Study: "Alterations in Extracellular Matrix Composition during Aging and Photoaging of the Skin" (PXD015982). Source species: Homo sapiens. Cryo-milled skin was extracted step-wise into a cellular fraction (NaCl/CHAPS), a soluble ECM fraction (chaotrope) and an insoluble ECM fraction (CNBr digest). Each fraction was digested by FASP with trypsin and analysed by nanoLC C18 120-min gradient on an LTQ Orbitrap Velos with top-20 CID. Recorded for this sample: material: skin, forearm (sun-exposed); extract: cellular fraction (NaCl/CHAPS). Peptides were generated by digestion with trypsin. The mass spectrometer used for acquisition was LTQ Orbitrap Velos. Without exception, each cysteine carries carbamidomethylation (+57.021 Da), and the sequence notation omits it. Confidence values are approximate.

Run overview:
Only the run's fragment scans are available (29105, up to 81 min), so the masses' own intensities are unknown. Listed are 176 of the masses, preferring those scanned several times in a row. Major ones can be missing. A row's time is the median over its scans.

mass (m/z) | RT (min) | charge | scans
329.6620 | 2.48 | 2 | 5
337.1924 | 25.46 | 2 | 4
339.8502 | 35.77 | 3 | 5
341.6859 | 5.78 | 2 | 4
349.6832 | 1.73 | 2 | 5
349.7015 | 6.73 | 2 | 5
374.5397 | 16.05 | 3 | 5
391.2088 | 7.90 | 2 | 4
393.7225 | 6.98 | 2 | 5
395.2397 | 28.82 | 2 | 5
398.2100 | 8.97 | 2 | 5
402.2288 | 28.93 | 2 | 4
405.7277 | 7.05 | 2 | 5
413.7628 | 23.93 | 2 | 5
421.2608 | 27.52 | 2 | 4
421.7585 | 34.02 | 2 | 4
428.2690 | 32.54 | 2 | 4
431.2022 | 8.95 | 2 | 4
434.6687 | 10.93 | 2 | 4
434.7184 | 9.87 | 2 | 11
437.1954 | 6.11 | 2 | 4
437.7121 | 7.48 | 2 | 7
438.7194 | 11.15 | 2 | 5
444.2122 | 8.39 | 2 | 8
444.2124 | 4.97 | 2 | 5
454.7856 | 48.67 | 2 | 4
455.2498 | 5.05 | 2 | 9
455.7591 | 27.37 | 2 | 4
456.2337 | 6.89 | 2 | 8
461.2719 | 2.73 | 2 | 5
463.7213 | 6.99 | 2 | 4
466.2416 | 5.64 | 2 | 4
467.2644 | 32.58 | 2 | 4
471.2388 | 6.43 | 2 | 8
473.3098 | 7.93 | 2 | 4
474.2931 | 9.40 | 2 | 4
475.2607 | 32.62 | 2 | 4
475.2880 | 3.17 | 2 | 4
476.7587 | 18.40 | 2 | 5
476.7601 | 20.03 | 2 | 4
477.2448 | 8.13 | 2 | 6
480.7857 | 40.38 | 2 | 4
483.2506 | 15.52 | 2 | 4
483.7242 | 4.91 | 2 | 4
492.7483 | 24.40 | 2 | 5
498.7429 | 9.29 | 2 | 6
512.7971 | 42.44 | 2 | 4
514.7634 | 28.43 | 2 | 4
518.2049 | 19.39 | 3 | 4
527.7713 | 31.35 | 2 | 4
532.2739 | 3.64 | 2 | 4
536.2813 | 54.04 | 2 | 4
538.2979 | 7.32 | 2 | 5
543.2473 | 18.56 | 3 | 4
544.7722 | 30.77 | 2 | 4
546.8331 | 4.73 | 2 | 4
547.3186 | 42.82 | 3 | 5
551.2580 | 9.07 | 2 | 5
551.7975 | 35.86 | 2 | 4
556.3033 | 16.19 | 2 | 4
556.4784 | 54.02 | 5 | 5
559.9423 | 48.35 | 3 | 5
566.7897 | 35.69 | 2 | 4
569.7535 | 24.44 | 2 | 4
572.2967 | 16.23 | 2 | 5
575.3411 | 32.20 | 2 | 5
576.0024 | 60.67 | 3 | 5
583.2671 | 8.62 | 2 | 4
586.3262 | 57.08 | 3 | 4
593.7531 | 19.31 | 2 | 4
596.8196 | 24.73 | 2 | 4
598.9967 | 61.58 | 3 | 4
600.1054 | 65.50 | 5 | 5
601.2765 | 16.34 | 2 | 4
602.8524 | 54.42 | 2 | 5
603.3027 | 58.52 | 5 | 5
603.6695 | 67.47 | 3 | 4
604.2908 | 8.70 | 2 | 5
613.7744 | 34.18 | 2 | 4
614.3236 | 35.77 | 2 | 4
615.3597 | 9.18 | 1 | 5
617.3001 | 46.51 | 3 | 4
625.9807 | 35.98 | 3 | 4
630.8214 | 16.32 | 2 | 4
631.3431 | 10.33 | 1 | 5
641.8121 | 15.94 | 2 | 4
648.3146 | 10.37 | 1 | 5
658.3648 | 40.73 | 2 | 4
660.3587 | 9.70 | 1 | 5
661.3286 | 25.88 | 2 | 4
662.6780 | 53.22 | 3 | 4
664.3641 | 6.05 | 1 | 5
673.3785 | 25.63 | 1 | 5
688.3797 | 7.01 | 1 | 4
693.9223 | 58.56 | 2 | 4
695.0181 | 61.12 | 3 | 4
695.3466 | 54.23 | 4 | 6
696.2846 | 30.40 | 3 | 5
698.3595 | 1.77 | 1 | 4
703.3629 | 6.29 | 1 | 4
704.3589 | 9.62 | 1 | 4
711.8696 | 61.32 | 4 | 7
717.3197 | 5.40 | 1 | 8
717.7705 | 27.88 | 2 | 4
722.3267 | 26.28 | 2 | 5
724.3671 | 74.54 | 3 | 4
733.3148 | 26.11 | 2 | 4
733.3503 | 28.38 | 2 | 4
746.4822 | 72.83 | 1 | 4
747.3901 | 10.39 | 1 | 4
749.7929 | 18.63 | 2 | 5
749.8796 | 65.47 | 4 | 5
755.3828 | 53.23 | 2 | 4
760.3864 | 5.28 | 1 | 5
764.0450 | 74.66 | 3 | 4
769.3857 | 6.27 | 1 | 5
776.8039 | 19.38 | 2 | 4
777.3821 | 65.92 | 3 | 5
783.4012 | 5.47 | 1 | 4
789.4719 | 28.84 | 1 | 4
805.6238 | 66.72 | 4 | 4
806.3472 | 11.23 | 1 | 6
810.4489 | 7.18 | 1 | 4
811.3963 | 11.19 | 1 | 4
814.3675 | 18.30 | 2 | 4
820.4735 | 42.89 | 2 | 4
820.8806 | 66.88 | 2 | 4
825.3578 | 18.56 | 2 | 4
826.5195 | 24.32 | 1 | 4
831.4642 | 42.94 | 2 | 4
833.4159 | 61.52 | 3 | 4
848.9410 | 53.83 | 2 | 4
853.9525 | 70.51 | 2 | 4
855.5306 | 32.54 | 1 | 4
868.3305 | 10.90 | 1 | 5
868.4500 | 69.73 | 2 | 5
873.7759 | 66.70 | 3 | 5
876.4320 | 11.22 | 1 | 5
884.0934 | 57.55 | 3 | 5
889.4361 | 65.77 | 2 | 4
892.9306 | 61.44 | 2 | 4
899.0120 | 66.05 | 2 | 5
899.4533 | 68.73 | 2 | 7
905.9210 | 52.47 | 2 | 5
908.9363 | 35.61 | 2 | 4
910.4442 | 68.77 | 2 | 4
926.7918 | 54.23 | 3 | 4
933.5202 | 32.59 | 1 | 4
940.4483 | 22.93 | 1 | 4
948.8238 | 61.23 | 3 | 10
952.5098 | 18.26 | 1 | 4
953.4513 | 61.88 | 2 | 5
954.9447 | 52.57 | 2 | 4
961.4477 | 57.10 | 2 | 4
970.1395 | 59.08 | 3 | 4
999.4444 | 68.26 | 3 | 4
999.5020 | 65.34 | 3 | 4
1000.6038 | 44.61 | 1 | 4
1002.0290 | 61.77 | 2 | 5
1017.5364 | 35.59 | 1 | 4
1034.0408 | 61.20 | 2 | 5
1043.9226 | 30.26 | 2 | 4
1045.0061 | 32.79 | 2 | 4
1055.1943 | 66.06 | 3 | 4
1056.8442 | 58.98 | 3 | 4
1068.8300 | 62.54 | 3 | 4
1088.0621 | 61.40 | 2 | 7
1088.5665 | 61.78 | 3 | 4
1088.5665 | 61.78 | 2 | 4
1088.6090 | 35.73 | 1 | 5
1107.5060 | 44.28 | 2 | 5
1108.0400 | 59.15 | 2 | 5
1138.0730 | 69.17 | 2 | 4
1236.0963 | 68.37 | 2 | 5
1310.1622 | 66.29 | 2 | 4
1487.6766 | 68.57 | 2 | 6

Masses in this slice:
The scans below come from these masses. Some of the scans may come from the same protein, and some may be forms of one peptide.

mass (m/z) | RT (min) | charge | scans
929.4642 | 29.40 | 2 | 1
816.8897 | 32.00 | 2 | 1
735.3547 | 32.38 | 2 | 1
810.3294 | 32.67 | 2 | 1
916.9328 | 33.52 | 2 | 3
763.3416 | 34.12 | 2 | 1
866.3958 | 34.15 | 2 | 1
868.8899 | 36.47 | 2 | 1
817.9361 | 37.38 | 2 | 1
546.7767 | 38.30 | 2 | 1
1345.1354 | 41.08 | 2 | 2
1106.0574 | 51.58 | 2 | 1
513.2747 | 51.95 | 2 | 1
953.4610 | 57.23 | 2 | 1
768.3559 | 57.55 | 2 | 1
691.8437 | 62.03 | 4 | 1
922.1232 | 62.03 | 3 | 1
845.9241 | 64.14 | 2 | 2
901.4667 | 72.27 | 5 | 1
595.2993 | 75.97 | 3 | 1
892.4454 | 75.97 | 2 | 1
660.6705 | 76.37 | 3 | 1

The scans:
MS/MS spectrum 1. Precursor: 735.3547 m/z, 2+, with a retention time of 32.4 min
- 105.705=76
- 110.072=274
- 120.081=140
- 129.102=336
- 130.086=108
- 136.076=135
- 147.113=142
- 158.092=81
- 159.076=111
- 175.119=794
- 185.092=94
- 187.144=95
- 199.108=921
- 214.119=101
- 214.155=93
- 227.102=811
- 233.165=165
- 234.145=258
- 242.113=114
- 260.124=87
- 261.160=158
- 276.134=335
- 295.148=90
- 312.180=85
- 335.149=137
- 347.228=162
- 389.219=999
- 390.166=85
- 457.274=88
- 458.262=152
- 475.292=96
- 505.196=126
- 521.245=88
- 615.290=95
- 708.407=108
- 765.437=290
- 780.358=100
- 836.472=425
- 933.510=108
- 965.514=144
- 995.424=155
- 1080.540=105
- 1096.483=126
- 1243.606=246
ID: PEYDEAGPSIVHR (0.99)
Source protein: Actin, gamma-enteric smooth muscle (ACTG2, P63267)
Assignments: 199.11 [a2], 227.10 [b2], 175.12 [y1], 836.47 [y8], 765.44 [y7], 110.07 [Imm-H], 1243.61 [y11], 965.51 [y9], 136.08 [Imm-Y], 505.20 [b4], 242.11 [internal GPS], 1080.54 [y10], 185.09 [internal PS], 295.15 [y2-17], 312.18 [y2], 390.17 [b3], 158.09 [y1-17]

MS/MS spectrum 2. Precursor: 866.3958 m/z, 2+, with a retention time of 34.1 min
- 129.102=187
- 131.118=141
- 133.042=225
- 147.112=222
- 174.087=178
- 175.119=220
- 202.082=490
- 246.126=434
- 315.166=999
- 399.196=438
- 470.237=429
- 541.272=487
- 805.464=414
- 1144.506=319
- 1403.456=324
ID: NSLCIENSCIAAHDK (0.99)
Source protein: Transforming growth factor-beta-induced protein ig-h3 (TGFBI, Q15582)
Assignments: 315.17 [b3], 202.08 [b2], 541.27 [y5], 399.20 [y3], 470.24 [y4], 1144.51 [y10], 133.04 [Imm-C(cam)], 147.11 [y1], 129.10 [y1-18], 174.09 [a2]

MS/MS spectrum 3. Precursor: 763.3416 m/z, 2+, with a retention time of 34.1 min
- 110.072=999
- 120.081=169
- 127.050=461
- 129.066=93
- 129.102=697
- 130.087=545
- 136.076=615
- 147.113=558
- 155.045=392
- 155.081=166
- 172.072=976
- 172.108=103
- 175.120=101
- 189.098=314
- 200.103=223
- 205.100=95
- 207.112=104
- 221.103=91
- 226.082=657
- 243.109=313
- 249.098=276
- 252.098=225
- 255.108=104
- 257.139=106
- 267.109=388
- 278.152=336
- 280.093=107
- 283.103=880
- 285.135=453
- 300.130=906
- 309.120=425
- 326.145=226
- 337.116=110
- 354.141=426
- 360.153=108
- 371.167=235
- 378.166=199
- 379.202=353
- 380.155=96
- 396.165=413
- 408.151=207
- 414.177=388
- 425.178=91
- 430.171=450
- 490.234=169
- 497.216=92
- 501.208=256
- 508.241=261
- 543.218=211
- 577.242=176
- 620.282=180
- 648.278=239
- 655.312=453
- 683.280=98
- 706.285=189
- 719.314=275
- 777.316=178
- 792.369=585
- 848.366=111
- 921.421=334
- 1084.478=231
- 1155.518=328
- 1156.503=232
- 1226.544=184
ID: GNQAAYEHFETMK (0.99)
Source protein: Vinculin (VCL, P18206)
Assignments: 110.07 [Imm-H], 172.07 [b2], 300.13 [b3], 283.10 [b3-17], 129.10 [y1-18], 136.08 [Imm-Y], 792.37 [y6], 147.11 [y1], 130.09 [y1-17], 655.31 [y5], 285.14 [internal HF], 430.17 [internal YEH], 354.14 [b4-17], 396.17 [internal EHF-18], 155.05 [b2-17], 267.11 [internal EH], 414.18 [internal EHF], 379.20 [y3], 278.15 [y2], 921.42 [y7], 1155.52 [y9], 243.11 [internal NQ], 249.10 [internal EH-18], 508.24 [y4], 501.21 [b9-17^2], 371.17 [b4], 1084.48 [y8], 200.10 [internal QA], 543.22 [internal EHFE], 378.17 [internal FET], 1226.54 [y10], 577.24 [internal YEHF], 490.23 [y4-18], 120.08 [Imm-F], 360.15 [internal FET-18], 257.14 [internal HF-28], 172.11 [internal QA-28], 425.18 [b5-17]

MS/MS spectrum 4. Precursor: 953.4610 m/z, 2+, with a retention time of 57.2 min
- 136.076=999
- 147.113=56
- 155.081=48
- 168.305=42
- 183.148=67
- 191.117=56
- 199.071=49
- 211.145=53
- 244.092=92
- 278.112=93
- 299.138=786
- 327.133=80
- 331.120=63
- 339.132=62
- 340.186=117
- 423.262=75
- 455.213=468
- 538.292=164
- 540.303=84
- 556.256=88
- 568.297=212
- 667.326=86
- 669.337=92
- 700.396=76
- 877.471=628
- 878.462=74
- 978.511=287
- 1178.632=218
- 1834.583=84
ID: YYGGESASITPLEDLYK (0.99)
Source protein: Rab GDP dissociation inhibitor beta (GDI2, P50395)
Assignments: 136.08 [Imm-Y], 299.14 [a2], 877.47 [y7], 455.21 [internal PLED], 978.51 [y8], 1178.63 [y10], 568.30 [internal PLEDL], 538.29 [y4], 340.19 [internal PLE], 278.11 [internal YGG], 244.09 [internal GGE], 667.33 [y5], 327.13 [b2], 423.26 [y3], 183.15 [internal PL-28], 147.11 [y1], 211.15 [internal PL]

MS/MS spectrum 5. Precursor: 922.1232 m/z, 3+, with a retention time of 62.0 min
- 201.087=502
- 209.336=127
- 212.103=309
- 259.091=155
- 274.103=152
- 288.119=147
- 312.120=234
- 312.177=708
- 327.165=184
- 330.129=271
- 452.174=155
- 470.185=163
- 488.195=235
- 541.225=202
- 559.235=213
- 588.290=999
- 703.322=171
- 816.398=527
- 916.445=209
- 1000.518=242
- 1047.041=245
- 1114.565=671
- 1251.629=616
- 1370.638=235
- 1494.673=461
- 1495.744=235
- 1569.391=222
ID: ASAEEAIIGTDVLQDHNAILDFEHR (0.90)
Source protein: Retroviral-like aspartic protease 1 (ASPRV1, Q53RT3)
Assignments: 588.29 [y4], 312.18 [y2], 1114.57 [y9], 1251.63 [y10], 816.40 [y6], 201.09 [internal AE], 212.10 [b3-18], 330.13 [internal AEE], 1047.04 [y18^2], 1000.52 [y8], 488.20 [b5], 1495.74 [b15-18], 312.12 [internal AEE-18], 559.24 [b6], 916.45 [prec-17^3], 541.23 [b6-18], 703.32 [y5], 470.19 [b5-18], 259.09 [internal EE], 274.10 [internal GTD], 288.12 [internal SAE]

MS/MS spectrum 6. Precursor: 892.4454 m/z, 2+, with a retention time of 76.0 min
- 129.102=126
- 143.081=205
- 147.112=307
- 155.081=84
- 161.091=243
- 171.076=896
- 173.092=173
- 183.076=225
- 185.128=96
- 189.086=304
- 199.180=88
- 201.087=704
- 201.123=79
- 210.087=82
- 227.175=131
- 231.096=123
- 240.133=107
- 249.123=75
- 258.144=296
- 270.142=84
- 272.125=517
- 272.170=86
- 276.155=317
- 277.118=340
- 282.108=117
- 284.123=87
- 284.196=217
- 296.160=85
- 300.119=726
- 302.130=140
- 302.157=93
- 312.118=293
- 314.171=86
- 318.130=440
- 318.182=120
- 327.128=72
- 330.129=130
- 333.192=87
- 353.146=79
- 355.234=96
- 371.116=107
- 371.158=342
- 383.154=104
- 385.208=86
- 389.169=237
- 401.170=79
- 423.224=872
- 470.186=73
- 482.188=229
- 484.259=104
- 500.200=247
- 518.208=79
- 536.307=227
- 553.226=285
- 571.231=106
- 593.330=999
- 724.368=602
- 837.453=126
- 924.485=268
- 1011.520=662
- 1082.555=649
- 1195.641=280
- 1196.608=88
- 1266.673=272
ID: STEAEALASSLMGLFEK (0.99)
Source protein: Rab GDP dissociation inhibitor beta (GDI2, P50395)
Assignments: 593.33 [y5], 171.08 [b2-18], 423.22 [y3], 300.12 [b3-18], 201.09 [internal EA], 1011.52 [y9], 1082.56 [y10], 724.37 [y6], 272.13 [internal AEA], 318.13 [b3], 371.16 [b4-18], 277.12 [internal FE], 276.16 [y2], 147.11 [y1], 189.09 [b2], 258.14 [y2-18], 312.12 [internal EAE-18], 1195.64 [y11], 1266.67 [y12], 924.49 [y8], 500.20 [b5-18], 161.09 [a2], 389.17 [b4], 536.31 [y4], 183.08 [internal EA-18], 173.09 [internal EA-28], 330.13 [internal EAE], 837.45 [y7], 129.10 [y1-18], 231.10 [internal TE], 318.18 [internal GLF], 571.23 [b6-18], 185.13 [internal AL], 385.21 [internal AEAL], 314.17 [internal EAL], 296.16 [internal EAL-18], 201.12 [internal SL], 401.17 [internal EAEA], 518.21 [b5], 249.12 [internal FE-28]

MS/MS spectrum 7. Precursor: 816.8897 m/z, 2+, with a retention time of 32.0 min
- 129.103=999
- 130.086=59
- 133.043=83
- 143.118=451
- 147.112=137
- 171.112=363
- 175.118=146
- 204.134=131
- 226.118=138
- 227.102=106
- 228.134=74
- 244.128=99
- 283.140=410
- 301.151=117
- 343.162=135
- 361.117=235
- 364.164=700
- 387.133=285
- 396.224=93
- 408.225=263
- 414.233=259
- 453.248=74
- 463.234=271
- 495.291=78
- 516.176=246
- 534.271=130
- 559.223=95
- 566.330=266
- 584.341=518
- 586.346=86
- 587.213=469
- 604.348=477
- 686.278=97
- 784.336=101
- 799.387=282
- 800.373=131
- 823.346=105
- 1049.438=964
ID: AVGDKLPECEAVCGK (0.99)
Source protein: Haptoglobin (HP, P00738) (or a close relative)
Assignments: 129.10 [y1-18], 1049.44 [y9], 364.16 [y3], 584.34 [b6], 587.21 [internal PECEA], 143.12 [a2], 171.11 [b2], 387.13 [internal PEC], 463.23 [y4], 566.33 [b6-18], 414.23 [internal GDKL], 516.18 [internal PECE], 361.12 [internal CEA], 147.11 [y1], 343.16 [b4], 204.13 [y2], 534.27 [y5], 301.15 [internal GDK], 227.10 [internal PE], 823.35 [y7], 244.13 [internal DK], 686.28 [internal PECEAV], 133.04 [Imm-C(cam)], 453.25 [b5-18], 228.13 [b3], 130.09 [y1-17]

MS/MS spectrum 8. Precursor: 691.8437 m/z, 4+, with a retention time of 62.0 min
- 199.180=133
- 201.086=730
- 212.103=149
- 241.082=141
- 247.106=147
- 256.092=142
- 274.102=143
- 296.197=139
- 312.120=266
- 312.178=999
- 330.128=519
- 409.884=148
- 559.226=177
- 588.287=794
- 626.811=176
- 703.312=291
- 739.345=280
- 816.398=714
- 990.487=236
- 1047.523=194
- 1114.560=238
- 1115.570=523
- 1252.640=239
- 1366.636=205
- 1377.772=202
The same neutral mass as scan 5, at another charge and at about the same time. Recurring here: that scan's b6, y2, y4, y5, y6 and y9.
ID: ASAEEAIIGTDVLQDHNAILDFEHR (0.90)
Source protein: Retroviral-like aspartic protease 1 (ASPRV1, Q53RT3)
Assignments: 312.18 [y2], 588.29 [y4], 201.09 [internal AE], 816.40 [y6], 330.13 [internal AEE], 703.31 [y5], 739.35 [y12-17^2], 312.12 [internal AEE-18], 1252.64 [b13-18], 1114.56 [y9], 990.49 [y17^2], 1366.64 [y11], 559.23 [b6], 212.10 [b3-18], 274.10 [internal GTD], 256.09 [internal GTD-18]

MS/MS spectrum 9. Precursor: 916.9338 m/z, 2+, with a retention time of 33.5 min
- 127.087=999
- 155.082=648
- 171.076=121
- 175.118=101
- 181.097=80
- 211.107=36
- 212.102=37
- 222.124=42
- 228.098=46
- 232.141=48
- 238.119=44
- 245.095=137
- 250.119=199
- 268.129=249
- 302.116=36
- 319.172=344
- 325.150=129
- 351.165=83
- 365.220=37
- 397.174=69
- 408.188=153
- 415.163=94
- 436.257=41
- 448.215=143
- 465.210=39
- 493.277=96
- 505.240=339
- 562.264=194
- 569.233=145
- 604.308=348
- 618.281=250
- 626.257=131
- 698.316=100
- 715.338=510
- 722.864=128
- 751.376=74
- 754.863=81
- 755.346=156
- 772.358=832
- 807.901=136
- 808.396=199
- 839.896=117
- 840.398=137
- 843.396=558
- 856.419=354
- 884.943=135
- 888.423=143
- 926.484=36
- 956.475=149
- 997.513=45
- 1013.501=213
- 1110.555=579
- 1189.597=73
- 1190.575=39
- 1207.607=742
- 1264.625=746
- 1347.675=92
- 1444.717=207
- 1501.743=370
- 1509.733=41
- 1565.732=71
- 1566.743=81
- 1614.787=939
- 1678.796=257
ID: GPP[+15.9949]GPM[+15.9949]GPPGLAGPP[+15.9949]GESGR (0.75) / GPP[+15.9949]GP[+15.9949]MGPPGLAGPP[+15.9949]GESGR (0.15)
The fragments leave the site open.
Source protein: Collagen alpha-1(I) chain (COL1A1, P02452)
Assignments (top candidate): 127.09 [a2], 1614.79 [y18-64], 772.36 [y8], 1264.63 [y14], 1207.61 [y13], 155.08 [b2], 1110.56 [y12], 843.40 [y9], 715.34 [y7], 1501.74 [y17-64], 856.42 [y19-64^2], 604.31 [y13^2], 319.17 [y3], 505.24 [y5], 1678.80 [y18], 618.28 [y6], 268.13 [b3], 1013.50 [y11], 1444.72 [y16-64], 808.40 [y18-64^2 13C], 250.12 [b3-18], 562.26 [b7-64], 956.48 [y10], 569.23 [b6], 448.22 [y4], 888.42 [y19^2], 840.40 [y18^2 13C], 245.10 [internal PM[+15.9949]], 807.90 [y18-64^2], 626.26 [b7], 325.15 [b4], 722.86 [y16-64^2], 171.08 [internal P[+15.9949]G], 839.90 [y18^2], 175.12 [y1], 698.32 [y7-17], 493.28 [internal PPGLAG], 415.16 [internal P[+15.9949]GPM[+15.9949]], 1566.74 [y17 13C], 754.86 [y16^2], 1189.60 [y13-18], 1565.73 [y17], 397.17 [internal PP[+15.9949]GE], 232.14 [y2], 997.51 [b12-64], 436.26 [internal PPGLA], 1190.58 [y13-17], 365.22 [internal PPGL], 211.11 [internal PP[+15.9949]], 302.12 [internal GPM[+15.9949]]

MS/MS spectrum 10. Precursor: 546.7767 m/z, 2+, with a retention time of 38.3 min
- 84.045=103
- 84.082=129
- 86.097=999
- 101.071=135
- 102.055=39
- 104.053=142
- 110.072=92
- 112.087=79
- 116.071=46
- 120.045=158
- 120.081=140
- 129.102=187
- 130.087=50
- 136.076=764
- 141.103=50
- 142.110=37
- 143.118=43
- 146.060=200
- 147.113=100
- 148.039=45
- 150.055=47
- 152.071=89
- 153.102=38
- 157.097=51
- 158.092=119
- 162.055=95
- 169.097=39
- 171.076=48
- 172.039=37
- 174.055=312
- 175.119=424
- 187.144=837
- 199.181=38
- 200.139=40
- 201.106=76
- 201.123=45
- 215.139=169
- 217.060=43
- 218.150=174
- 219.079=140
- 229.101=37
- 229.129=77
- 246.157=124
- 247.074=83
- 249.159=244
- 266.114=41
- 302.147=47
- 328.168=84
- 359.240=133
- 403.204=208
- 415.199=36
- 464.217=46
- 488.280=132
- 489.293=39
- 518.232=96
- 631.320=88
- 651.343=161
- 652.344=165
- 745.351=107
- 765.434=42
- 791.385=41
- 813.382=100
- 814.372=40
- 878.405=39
ID: TISPMVMDAK (0.99)
Source protein: Vinculin (VCL, P18206)
Assignments: 86.10 [Imm-L/I], 187.14 [a2], 129.10 [y1-18], 218.15 [y2], 215.14 [b2], 104.05 [Imm-M], 84.08 [Imm-K-17], 147.11 [y1], 328.17 [internal PMV], 130.09 [y1-17], 464.22 [y4], 201.12 [y2-17], 791.39 [y7], 200.14 [y2-18], 878.41 [y8], 415.20 [internal SPMV]

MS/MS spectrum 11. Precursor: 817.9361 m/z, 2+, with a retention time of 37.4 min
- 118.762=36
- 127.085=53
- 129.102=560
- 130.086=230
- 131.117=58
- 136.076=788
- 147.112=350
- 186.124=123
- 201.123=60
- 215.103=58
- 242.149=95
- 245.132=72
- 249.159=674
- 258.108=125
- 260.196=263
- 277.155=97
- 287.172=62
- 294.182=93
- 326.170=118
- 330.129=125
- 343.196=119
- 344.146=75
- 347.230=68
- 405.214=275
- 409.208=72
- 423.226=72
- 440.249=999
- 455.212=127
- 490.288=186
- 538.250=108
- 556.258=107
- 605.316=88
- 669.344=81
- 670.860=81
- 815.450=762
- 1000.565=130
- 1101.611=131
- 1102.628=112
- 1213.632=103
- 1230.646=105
ID: YLQETGKPLDETLK (0.99)
Source protein: Annexin A1 (ANXA1, P04083)
Assignments: 136.08 [Imm-Y], 815.45 [y7], 249.16 [a2], 129.10 [y1-18], 147.11 [y1], 405.21 [b3], 260.20 [y2], 130.09 [y1-17], 490.29 [y4], 1101.61 [y10], 1000.57 [y9], 455.21 [internal PLDE], 258.11 [internal QE], 186.12 [internal GK], 326.17 [internal PLD], 556.26 [internal PLDET], 1230.65 [y11], 1213.63 [y11-17], 277.16 [b2], 242.15 [internal LQ], 605.32 [y5], 670.86 [y12-18^2], 669.34 [internal PLDETL], 287.17 [internal TGK]

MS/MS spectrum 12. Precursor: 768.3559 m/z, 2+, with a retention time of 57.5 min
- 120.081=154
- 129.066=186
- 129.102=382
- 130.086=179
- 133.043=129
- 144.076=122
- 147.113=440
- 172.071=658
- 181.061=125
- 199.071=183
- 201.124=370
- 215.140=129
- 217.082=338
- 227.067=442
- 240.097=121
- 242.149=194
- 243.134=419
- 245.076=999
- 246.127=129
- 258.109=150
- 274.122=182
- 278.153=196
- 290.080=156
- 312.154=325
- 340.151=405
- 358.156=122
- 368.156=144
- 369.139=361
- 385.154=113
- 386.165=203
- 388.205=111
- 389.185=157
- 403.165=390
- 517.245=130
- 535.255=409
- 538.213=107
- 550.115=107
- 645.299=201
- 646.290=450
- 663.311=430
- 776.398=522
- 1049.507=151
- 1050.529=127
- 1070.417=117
ID: EDLECLIQEQMK (0.99)
Source protein: Gamma-adducin (ADD3, Q9UEY8)
Assignments: 245.08 [b2], 776.40 [y6], 646.29 [y5-17], 227.07 [b2-18], 147.11 [y1], 663.31 [y5], 243.13 [internal LE], 535.26 [y4], 340.15 [b3-18], 403.17 [internal LEC], 129.10 [y1-18], 217.08 [a2], 386.17 [internal QEQ], 645.30 [y5-18], 278.15 [y2], 242.15 [internal IQ], 274.12 [internal CL], 130.09 [y1-17], 389.19 [y3-17], 290.08 [internal EC], 1049.51 [y8], 258.11 [internal QE], 368.16 [internal QEQ-18], 517.25 [y4-18], 246.13 [internal CL-28], 133.04 [Imm-C(cam)], 215.14 [internal LE-28], 358.16 [b3], 240.10 [internal QE-18], 385.15 [internal LEC-18]

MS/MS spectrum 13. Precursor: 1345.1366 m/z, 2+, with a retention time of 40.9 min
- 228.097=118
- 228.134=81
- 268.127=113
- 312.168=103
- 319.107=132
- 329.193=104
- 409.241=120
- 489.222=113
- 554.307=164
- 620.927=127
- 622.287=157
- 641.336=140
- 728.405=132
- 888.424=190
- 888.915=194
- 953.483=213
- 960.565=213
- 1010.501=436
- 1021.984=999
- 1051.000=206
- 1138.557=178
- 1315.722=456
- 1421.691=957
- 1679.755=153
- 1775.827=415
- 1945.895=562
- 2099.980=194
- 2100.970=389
ID: GFSGLQGPP[+15.9949]GPP[+15.9949]GSPGEQGPSGASGPAGPR (0.35)
Source protein: Collagen alpha-1(I) chain (COL1A1, P02452), if the peptide is right
Assignments: 1021.98 [y23^2], 1421.69 [y16], 1945.90 [y22], 1010.50 [y12], 1775.83 [y20], 2100.97 [y24 13C], 953.48 [y11], 2099.98 [y24], 888.42 [y20^2], 1138.56 [y13], 554.31 [y6], 1679.76 [b18], 641.34 [y7], 268.13 [internal GPP[+15.9949]], 329.19 [y3], 312.17 [y3-17]

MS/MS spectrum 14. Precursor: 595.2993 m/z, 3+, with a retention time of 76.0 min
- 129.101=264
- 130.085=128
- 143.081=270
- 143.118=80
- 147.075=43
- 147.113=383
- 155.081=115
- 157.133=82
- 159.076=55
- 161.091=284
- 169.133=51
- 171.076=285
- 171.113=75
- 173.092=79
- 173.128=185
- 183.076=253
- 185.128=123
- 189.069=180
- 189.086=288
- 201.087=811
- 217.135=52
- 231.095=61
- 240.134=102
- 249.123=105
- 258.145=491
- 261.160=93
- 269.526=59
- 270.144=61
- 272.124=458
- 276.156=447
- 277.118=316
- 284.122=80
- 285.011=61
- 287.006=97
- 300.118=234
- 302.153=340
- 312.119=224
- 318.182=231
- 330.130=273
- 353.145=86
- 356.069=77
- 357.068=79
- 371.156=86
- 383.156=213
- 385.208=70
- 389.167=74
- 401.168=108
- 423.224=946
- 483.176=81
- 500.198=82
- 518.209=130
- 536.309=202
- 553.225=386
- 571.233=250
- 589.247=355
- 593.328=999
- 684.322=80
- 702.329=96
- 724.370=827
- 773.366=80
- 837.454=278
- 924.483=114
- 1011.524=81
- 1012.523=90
The same neutral mass as scan 6, in a different charge state and at about the same time. The peaks in common include that scan's y2, y3, y4, y5, y6, y7, y8 and y9.
ID: STEAEALASSLMGLFEK (0.99)
Source protein: Rab GDP dissociation inhibitor beta (GDI2, P50395)
Assignments: 593.33 [y5], 423.22 [y3], 724.37 [y6], 201.09 [internal EA], 258.15 [y2-18], 272.12 [internal AEA], 276.16 [y2], 147.11 [y1], 589.25 [b6], 302.15 [internal LMG], 277.12 [internal FE], 189.09 [b2], 171.08 [b2-18], 161.09 [a2], 837.45 [y7], 330.13 [internal EAE], 129.10 [y1-18], 183.08 [internal EA-18], 571.23 [b6-18], 300.12 [b3-18], 318.18 [internal GLF], 312.12 [internal EAE-18], 536.31 [y4], 189.07 [internal MG], 518.21 [b5], 130.09 [y1-17], 185.13 [internal AL], 924.48 [y8], 401.17 [internal EAEA], 249.12 [internal FE-28], 702.33 [b7], 261.16 [internal LF], 1012.52 [y9 13C], 371.16 [b4-18], 157.13 [internal AL-28], 500.20 [b5-18], 1011.52 [y9], 684.32 [b7-18], 773.37 [b8], 143.12 [internal GL-28], 173.09 [internal EA-28], 171.11 [internal GL], 389.17 [b4], 385.21 [internal AEAL], 231.10 [internal TE], 159.08 [internal AS]

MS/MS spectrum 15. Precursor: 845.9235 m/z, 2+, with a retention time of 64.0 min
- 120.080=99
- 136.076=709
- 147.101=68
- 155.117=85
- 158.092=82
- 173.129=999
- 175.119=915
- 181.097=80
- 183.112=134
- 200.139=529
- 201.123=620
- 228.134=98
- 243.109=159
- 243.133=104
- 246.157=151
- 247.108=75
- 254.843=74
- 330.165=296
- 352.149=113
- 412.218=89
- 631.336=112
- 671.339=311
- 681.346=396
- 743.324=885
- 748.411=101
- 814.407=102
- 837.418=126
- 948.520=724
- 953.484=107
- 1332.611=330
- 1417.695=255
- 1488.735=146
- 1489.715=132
ID: SLEYLDLSFNQIAR + a sodium ion in place of a proton (+21.982 Da) (site open) (0.90)
Source protein: Lumican (LUM, P51884)
Assignments: 173.13 [a2], 175.12 [y1], 743.32 [b6], 948.52 [y8], 136.08 [Imm-Y], 201.12 [b2], 681.35 [y11^2], 1332.61 [b11], 330.17 [b3], 243.11 [internal NQ], 246.16 [y2], 183.11 [b2-18], 837.42 [prec-17^2], 243.13 [internal LE], 748.41 [y6], 120.08 [Imm-F], 158.09 [y1-17]

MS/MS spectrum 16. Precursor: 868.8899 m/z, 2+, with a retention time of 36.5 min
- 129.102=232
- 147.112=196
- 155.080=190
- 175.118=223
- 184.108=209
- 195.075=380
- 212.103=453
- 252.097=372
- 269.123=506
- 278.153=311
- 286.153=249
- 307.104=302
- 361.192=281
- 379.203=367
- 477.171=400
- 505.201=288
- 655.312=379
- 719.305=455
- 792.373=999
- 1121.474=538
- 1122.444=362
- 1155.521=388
Against scan 3, the neutral mass is about 211.10 Da heavier. The peaks in common include that scan's y1, y2, y3, y5, y6 and y9.
ID: NPGNQAAYEHFETMK (0.99)
Source protein: Vinculin (VCL, P18206)
Assignments: 792.37 [y6], 269.12 [b3], 212.10 [b2], 1155.52 [y9], 195.08 [b2-17], 655.31 [y5], 252.10 [b3-17], 379.20 [y3], 278.15 [y2], 361.19 [y3-18], 129.10 [y1-18], 184.11 [a2], 147.11 [y1], 155.08 [internal PG]

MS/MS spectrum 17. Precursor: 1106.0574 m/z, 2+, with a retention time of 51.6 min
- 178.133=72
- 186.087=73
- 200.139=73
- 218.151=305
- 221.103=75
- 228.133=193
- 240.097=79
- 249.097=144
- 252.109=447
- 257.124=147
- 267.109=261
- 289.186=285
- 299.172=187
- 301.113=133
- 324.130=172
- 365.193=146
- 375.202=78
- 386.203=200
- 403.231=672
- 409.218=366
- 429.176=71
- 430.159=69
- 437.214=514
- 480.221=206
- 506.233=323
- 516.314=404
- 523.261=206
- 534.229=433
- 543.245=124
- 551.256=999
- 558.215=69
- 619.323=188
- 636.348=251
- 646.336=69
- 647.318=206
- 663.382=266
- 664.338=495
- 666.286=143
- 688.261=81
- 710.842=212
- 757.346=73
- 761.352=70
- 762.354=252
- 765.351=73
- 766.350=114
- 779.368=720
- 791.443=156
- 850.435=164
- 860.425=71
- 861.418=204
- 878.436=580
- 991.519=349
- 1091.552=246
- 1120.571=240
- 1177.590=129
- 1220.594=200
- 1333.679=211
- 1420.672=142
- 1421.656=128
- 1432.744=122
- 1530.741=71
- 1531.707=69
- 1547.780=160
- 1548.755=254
ID: LGEHNIDVLEGNEQFINAAK (0.99)
Source protein: Trypsin (P00761, Sus scrofa), a common contaminant
Assignments: 551.26 [b5], 779.37 [b7], 403.23 [y4], 878.44 [b8], 437.21 [b4], 664.34 [b6], 252.11 [internal HN], 534.23 [b5-17], 516.31 [y5], 409.22 [a4], 991.52 [b9], 218.15 [y2], 289.19 [y3], 663.38 [y6], 267.11 [internal EH], 1548.76 [b14], 762.35 [b7-17], 636.35 [a6], 1091.55 [y10], 1120.57 [b10], 710.84 [b13^2], 1333.68 [y12], 523.26 [a5], 480.22 [internal HNID], 647.32 [b6-17], 861.42 [b8-17], 386.20 [y4-17], 1220.59 [y11], 228.13 [internal NI], 299.17 [internal INA], 324.13 [internal GEH], 1547.78 [y14], 791.44 [y7], 257.12 [internal NAA], 365.19 [internal HNI], 249.10 [internal EH-18], 1420.67 [b13], 301.11 [internal EGN], 1177.59 [b11], 1432.74 [y13], 766.35 [b14-17^2], 375.20 [internal FIN], 186.09 [internal NA], 200.14 [y2-18], 1530.74 [b14-18], 429.18 [internal GNEQ], 860.43 [b8-18], 761.35 [b7-18], 1531.71 [b14-17], 646.34 [b6-18], 430.16 [internal EGNE]

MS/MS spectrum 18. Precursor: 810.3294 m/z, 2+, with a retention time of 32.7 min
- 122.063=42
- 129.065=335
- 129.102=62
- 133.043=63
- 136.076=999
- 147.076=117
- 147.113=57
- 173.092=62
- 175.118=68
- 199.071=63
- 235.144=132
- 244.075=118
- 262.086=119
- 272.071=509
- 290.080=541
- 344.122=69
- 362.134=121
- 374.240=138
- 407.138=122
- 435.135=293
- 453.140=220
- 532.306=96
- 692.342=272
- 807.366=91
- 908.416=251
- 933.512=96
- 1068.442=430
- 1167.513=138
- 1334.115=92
ID: ECYVCTDCGTNLK (0.99)
Source protein: PDZ and LIM domain protein 1 (PDLIM1, O00151)
Assignments: 136.08 [Imm-Y], 290.08 [b2], 272.07 [b2-18], 1068.44 [y9], 435.14 [b3-18], 692.34 [y6], 908.42 [y8], 453.14 [b3], 374.24 [y3], 1167.51 [y10], 262.09 [a2], 532.31 [y5], 807.37 [y7], 133.04 [Imm-C(cam)], 129.10 [y1-18], 147.11 [y1]

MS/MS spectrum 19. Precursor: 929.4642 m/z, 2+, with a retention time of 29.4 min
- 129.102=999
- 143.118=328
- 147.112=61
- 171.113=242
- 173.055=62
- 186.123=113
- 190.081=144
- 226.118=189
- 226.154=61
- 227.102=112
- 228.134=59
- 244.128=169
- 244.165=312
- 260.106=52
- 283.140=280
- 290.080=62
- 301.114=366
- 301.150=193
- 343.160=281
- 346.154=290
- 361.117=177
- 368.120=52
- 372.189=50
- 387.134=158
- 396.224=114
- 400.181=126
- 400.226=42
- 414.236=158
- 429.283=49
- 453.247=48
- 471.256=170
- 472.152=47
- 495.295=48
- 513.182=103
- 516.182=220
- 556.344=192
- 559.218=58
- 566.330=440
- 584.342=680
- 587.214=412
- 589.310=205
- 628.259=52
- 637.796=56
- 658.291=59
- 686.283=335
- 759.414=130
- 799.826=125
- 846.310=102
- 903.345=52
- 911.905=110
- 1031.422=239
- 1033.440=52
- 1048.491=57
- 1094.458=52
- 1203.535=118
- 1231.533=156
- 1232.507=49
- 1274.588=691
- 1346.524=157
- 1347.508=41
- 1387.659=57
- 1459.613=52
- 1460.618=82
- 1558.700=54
Compared with scan 7, the neutral mass is about 225.15 Da heavier. Shared peaks include scan 7's b2, b3, b4, b6 and y1. Moved by the same mass: scan 7's y2 to 429.28 (y4 here), y3 to 589.31 (y5 here), y5 to 759.41 (y7 here), y7 to 1048.49 (y9 here), y9 to 1274.59 (y11 here).
ID: AVGDKLPECEAVCGKPK (0.99)
Source protein: Haptoglobin (HP, P00738) (or a close relative)
Assignments: 129.10 [y1-18], 1274.59 [y11], 584.34 [b6], 566.33 [b6-18], 587.21 [internal PECEA], 686.28 [internal PECEAV], 143.12 [a2], 244.17 [y2], 346.15 [internal CGK], 343.16 [b4], 171.11 [b2], 589.31 [y5], 301.15 [internal GDK], 556.34 [a6], 361.12 [internal CEA], 471.26 [b5], 387.13 [internal PEC], 414.24 [internal GDKL], 759.41 [y7], 226.15 [y2-18], 147.11 [y1], 228.13 [b3], 1048.49 [y9], 1387.66 [y12], 637.80 [y11^2], 429.28 [y4], 453.25 [b5-18]

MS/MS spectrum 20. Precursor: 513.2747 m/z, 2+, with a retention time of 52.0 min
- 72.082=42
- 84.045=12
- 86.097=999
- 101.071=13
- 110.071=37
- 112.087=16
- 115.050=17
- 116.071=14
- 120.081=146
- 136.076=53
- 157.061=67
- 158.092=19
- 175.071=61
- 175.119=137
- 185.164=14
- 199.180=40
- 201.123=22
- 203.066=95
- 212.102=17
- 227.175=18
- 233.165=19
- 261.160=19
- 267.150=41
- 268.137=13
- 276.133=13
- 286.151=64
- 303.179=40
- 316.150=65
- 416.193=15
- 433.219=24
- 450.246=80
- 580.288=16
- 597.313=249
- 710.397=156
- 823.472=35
ID: SDIIFFQR (0.99)
Source protein: Interleukin-18 (IL18, Q14116)
Assignments: 86.10 [Imm-L/I], 597.31 [y4], 710.40 [y5], 120.08 [Imm-F], 175.12 [y1], 203.07 [b2], 450.25 [y3], 316.15 [b3], 286.15 [y2-17], 175.07 [a2], 199.18 [internal II-28], 303.18 [y2], 433.22 [y3-17], 158.09 [y1-17], 261.16 [internal IF], 233.17 [internal IF-28], 227.18 [internal II], 580.29 [y4-17], 112.09 [Imm-R-17], 276.13 [internal FQ], 101.07 [Imm-Q], 84.05 [Imm-Q-17]

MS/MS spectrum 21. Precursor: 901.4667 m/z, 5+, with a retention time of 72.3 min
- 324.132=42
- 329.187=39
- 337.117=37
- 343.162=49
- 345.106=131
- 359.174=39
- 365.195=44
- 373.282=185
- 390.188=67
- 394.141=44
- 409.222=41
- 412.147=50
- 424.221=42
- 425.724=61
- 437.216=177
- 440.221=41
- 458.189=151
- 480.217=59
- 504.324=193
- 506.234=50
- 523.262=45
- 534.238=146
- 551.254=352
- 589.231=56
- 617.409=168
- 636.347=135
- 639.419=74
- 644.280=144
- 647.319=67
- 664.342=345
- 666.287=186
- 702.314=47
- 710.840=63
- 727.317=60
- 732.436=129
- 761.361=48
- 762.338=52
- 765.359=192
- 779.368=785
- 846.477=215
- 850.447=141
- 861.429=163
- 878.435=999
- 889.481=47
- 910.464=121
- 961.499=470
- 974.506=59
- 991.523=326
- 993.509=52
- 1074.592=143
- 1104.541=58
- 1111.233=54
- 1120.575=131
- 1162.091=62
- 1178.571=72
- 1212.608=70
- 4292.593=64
Compared with scan 17, this peptide measures about 2292.20 Da heavier. The peaks in common include scan 17's b4, b5, b6, b7, b8, b9, b10 and b13^2.
ID: LGEHNIDVLEGNEQFINAAK[+6.0201]IITHPNFNGNTLDNDIM[+15.9949]LIK[+6.0201] (0.90)
Source protein: Trypsin (P00761, Sus scrofa), a common contaminant
Assignments: 878.44 [b8], 779.37 [b7], 551.25 [b5], 664.34 [b6], 991.52 [b9], 437.22 [b4], 458.19 [internal LDND], 534.24 [b5-17], 644.28 [internal PNFNGN], 850.45 [a8], 636.35 [a6], 1120.58 [b10], 345.11 [internal DND], 639.42 [y5], 1212.61 [b33^3], 390.19 [b7^2], 647.32 [b6-17], 710.84 [b13^2], 974.51 [b9-17], 480.22 [internal HNID], 762.34 [b7-17], 343.16 [internal NID], 761.36 [b7-18], 523.26 [a5], 365.20 [internal HNI], 324.13 [internal GEH], 409.22 [a4], 359.17 [internal PNF]

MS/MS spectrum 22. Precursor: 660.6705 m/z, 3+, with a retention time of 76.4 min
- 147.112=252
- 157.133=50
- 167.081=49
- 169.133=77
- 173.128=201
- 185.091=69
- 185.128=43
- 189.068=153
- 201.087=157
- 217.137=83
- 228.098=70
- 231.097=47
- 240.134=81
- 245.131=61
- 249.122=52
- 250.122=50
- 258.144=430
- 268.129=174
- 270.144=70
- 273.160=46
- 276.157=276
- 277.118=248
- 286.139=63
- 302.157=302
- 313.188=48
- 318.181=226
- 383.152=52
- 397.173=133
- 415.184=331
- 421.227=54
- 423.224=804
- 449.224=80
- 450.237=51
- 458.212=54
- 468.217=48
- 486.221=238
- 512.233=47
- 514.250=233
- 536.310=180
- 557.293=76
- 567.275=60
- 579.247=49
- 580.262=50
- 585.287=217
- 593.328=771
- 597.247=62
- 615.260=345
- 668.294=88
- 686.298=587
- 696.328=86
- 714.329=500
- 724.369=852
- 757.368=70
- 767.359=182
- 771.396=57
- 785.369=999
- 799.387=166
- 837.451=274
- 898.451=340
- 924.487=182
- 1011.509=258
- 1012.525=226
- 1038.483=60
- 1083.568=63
Against scan 6, this peptide measures about 196.11 Da heavier. Recurring here: scan 6's y2, y3, y4, y5, y6, y7, y8 and y9. Shifted by that mass: scan 6's b3 to 514.25 (b5 here), b4 to 585.29 (b6 here), b5 to 714.33 (b7 here).
ID: VPSTEAEALASSLMGLFEK (0.99)
Source protein: Rab GDP dissociation inhibitor beta (GDI2, P50395)
Assignments: 785.37 [b8], 724.37 [y6], 423.22 [y3], 593.33 [y5], 714.33 [b7], 258.14 [y2-18], 615.26 [internal PSTEAE], 898.45 [b9], 415.18 [internal PSTE], 276.16 [y2], 837.45 [y7], 1011.51 [y9], 147.11 [y1], 277.12 [internal FE], 486.22 [internal PSTEA], 514.25 [b5], 318.18 [internal GLF], 585.29 [b6], 924.49 [y8], 767.36 [b8-18], 536.31 [y4], 268.13 [internal PST-18], 201.09 [internal EA], 189.07 [internal MG], 696.33 [b7-18], 217.14 [internal LM-28], 449.22 [internal MGLF], 169.13 [a2], 557.29 [a6], 757.37 [a8], 185.09 [internal PS], 286.14 [internal PST], 245.13 [internal LM], 567.28 [b6-18], 249.12 [internal FE-28], 157.13 [internal AL-28], 167.08 [internal PS-18], 231.10 [internal TE], 185.13 [internal AL]

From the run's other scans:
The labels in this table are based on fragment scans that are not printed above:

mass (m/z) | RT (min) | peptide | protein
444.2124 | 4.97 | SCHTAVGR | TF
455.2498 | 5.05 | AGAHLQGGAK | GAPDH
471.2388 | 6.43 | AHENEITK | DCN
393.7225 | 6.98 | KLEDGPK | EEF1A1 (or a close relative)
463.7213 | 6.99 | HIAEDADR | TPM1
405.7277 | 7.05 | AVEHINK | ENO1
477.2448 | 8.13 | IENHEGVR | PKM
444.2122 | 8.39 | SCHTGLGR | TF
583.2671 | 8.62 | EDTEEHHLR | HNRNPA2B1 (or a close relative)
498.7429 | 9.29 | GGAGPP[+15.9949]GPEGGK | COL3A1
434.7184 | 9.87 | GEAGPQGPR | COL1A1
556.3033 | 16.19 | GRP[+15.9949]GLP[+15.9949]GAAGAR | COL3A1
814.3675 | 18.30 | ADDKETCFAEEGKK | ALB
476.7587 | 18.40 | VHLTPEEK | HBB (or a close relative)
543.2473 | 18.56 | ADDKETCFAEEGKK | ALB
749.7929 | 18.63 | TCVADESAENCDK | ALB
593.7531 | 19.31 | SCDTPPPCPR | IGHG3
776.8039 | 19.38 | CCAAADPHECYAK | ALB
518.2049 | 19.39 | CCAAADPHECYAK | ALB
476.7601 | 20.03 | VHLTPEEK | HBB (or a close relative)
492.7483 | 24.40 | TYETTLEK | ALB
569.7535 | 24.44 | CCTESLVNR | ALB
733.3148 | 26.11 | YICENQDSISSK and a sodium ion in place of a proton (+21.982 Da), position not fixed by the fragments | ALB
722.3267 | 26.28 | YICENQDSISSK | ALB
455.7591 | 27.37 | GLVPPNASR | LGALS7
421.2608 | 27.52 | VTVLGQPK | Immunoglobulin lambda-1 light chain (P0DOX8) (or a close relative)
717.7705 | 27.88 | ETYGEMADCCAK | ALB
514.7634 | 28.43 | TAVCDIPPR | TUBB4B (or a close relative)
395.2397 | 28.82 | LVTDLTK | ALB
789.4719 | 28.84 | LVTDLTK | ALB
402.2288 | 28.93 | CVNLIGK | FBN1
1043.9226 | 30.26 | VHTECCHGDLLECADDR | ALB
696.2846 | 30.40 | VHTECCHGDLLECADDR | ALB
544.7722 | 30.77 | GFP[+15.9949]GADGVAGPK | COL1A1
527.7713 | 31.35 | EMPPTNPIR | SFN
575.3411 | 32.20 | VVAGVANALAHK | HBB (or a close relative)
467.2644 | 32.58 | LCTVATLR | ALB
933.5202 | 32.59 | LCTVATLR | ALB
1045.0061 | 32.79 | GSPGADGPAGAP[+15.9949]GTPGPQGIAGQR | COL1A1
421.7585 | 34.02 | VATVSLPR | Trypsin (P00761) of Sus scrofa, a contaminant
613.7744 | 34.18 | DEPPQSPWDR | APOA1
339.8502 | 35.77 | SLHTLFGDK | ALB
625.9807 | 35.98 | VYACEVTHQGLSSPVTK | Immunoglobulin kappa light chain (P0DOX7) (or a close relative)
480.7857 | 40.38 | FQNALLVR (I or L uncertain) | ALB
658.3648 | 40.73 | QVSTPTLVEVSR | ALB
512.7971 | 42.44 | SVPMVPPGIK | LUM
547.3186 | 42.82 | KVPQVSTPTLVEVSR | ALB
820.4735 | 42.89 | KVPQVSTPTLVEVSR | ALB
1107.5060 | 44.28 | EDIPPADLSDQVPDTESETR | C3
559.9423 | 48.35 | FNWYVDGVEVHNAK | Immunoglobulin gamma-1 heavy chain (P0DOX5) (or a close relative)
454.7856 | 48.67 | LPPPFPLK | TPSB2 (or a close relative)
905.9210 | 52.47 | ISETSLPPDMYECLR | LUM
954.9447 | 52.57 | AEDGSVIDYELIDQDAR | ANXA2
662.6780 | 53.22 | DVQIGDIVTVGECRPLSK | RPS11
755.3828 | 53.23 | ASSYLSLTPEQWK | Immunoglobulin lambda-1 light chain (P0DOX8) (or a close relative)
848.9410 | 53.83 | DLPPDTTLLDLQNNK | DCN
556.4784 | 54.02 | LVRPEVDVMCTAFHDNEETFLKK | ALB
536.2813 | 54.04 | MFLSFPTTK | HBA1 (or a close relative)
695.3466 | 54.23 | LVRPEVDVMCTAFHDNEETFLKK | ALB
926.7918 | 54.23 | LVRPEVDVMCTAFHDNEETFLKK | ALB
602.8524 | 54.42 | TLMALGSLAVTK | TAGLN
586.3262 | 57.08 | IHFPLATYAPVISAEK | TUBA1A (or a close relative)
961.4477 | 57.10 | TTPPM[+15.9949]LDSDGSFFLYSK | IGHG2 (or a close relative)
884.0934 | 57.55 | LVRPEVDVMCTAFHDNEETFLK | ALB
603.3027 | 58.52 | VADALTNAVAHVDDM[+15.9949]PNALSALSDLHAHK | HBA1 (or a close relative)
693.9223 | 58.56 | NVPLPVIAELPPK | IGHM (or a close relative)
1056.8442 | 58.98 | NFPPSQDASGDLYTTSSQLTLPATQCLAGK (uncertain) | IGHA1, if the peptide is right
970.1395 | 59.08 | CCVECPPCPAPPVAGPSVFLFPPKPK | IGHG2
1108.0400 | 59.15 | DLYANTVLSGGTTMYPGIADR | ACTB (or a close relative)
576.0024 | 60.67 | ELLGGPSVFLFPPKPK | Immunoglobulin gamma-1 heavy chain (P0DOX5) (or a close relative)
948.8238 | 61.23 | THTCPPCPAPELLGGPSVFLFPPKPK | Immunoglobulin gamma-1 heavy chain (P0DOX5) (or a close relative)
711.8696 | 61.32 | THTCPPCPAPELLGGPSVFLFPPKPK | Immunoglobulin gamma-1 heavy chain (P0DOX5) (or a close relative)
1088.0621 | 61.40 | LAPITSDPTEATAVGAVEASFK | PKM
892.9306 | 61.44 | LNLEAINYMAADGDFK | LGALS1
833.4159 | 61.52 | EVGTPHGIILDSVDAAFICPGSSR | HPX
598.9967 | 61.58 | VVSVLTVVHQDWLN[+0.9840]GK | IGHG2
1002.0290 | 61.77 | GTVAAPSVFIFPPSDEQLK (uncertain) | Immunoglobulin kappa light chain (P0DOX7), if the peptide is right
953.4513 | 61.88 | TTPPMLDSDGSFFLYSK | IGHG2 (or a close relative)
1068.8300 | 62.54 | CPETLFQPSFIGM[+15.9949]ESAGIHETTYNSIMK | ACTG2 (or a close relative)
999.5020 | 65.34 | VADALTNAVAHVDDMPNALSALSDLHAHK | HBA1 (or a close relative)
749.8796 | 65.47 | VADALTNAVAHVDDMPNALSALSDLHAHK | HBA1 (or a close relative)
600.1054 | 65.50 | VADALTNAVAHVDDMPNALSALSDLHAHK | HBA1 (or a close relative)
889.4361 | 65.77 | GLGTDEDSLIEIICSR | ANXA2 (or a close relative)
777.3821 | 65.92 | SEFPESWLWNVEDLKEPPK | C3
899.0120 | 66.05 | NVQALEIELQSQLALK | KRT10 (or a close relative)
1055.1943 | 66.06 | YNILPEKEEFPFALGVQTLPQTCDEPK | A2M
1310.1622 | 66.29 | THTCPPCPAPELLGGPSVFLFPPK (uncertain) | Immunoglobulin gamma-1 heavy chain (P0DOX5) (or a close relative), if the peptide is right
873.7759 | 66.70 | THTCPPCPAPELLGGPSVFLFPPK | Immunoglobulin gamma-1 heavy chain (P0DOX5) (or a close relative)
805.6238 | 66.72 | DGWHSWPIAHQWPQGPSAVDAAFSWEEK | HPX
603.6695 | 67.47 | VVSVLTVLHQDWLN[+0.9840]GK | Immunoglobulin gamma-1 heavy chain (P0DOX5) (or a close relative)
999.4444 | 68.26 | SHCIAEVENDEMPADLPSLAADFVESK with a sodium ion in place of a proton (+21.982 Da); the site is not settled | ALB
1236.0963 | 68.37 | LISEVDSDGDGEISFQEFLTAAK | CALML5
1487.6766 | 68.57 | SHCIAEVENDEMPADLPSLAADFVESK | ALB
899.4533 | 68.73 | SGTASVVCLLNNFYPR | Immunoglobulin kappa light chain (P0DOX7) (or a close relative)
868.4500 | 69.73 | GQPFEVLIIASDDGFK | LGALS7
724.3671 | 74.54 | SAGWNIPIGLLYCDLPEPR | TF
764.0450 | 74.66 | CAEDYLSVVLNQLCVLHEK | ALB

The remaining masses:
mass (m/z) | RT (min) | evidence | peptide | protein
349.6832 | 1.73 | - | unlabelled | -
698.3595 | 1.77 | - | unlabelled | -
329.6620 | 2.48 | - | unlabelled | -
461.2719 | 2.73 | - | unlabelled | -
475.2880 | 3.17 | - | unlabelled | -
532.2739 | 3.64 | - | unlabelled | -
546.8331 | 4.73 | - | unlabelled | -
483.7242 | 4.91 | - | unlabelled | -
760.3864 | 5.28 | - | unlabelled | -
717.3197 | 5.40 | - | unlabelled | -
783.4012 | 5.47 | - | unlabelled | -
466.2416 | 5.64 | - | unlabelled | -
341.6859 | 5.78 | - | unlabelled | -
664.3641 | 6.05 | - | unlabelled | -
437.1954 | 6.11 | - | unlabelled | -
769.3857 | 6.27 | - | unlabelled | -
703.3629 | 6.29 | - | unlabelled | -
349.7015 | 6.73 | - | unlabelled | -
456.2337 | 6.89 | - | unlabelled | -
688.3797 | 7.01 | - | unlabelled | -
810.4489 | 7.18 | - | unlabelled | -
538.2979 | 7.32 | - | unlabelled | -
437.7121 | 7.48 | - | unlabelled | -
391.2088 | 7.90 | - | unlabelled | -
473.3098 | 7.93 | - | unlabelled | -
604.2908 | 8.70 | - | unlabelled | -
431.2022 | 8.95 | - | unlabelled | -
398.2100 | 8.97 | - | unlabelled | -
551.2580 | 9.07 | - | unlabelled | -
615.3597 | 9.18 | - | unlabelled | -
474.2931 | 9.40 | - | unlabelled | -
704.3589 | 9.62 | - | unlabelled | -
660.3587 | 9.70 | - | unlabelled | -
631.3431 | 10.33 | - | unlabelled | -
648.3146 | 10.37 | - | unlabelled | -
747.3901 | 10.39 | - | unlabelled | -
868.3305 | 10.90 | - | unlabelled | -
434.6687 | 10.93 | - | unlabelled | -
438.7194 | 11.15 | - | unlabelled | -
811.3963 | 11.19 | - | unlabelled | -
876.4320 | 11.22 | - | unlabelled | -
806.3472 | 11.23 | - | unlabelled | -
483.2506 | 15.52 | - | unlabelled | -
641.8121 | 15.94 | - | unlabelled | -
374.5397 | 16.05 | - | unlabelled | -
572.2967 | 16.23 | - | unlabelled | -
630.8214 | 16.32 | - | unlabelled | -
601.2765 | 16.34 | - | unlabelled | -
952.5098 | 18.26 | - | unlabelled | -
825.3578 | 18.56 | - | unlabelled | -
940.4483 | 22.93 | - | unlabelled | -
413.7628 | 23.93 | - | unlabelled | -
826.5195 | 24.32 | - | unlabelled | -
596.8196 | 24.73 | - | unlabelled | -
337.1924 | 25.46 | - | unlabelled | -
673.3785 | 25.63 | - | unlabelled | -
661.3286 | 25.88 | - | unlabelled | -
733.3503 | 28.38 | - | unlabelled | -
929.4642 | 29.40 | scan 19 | AVGDKLPECEAVCGKPK | HP (or a close relative)
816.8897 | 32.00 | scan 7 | AVGDKLPECEAVCGK | HP (or a close relative)
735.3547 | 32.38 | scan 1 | PEYDEAGPSIVHR | ACTG2
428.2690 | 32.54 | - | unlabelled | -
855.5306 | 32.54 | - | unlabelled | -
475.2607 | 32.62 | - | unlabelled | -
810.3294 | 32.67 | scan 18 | ECYVCTDCGTNLK | PDLIM1
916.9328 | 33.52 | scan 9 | GPP[+15.9949]GPM[+15.9949]GPPGLAGPP[+15.9949]GESGR (site uncertain) | COL1A1
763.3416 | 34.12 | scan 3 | GNQAAYEHFETMK | VCL
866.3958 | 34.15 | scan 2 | NSLCIENSCIAAHDK | TGFBI
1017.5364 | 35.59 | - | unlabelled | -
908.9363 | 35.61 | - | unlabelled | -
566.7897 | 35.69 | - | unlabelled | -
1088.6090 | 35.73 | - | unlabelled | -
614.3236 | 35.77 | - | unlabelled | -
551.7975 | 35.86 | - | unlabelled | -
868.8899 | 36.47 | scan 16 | NPGNQAAYEHFETMK | VCL
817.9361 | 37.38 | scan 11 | YLQETGKPLDETLK | ANXA1
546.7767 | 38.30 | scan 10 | TISPMVMDAK | VCL
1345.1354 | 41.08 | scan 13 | GFSGLQGPP[+15.9949]GPP[+15.9949]GSPGEQGPSGASGPAGPR (only a guess) | COL1A1, if the peptide is right
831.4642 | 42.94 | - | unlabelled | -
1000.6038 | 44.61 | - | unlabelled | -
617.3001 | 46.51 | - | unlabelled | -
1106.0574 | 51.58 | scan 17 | LGEHNIDVLEGNEQFINAAK | Trypsin (P00761) of Sus scrofa, a contaminant
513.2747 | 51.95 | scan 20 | SDIIFFQR | IL18
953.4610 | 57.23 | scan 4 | YYGGESASITPLEDLYK | GDI2
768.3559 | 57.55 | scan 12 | EDLECLIQEQMK | ADD3
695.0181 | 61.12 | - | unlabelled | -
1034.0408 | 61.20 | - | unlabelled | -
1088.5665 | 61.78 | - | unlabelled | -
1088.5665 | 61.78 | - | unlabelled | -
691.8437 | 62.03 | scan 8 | ASAEEAIIGTDVLQDHNAILDFEHR | ASPRV1
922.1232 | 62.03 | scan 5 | ASAEEAIIGTDVLQDHNAILDFEHR | ASPRV1
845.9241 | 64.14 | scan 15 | SLEYLDLSFNQIAR plus a sodium ion in place of a proton (+21.982 Da), site not determined | LUM
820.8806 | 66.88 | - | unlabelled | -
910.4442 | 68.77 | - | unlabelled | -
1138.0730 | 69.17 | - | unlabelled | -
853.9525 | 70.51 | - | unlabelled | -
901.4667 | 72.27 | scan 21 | LGEHNIDVLEGNEQFINAAK[+6.0201]IITHPNFNGNTLDNDIM[+15.9949]LIK[+6.0201] | Trypsin (P00761) of Sus scrofa, a contaminant
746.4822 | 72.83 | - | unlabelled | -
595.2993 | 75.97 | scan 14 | STEAEALASSLMGLFEK | GDI2
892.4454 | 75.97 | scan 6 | STEAEALASSLMGLFEK | GDI2
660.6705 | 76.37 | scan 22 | VPSTEAEALASSLMGLFEK | GDI2

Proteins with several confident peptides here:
- Scans 3, 10 and 16: 3 peptides of Vinculin (VCL, P18206). These scans cover residues 685-699 and 793-802 of its 1134 residues.
- Scans 4, 6, 14 and 22: 3 peptides of Rab GDP dissociation inhibitor beta (GDI2, P50395). These scans cover residues 38-54 and 119-137 of its 445 residues.
- Scans 7 and 19: 2 peptides of Haptoglobin (HP, P00738). These scans cover residues 137-153 of its 406 residues. Each could also come from a close relative.
- Scans 17 and 21: 2 peptides of Trypsin (P00761, Sus scrofa), a common contaminant. These scans cover residues 58-97 of its 231 residues.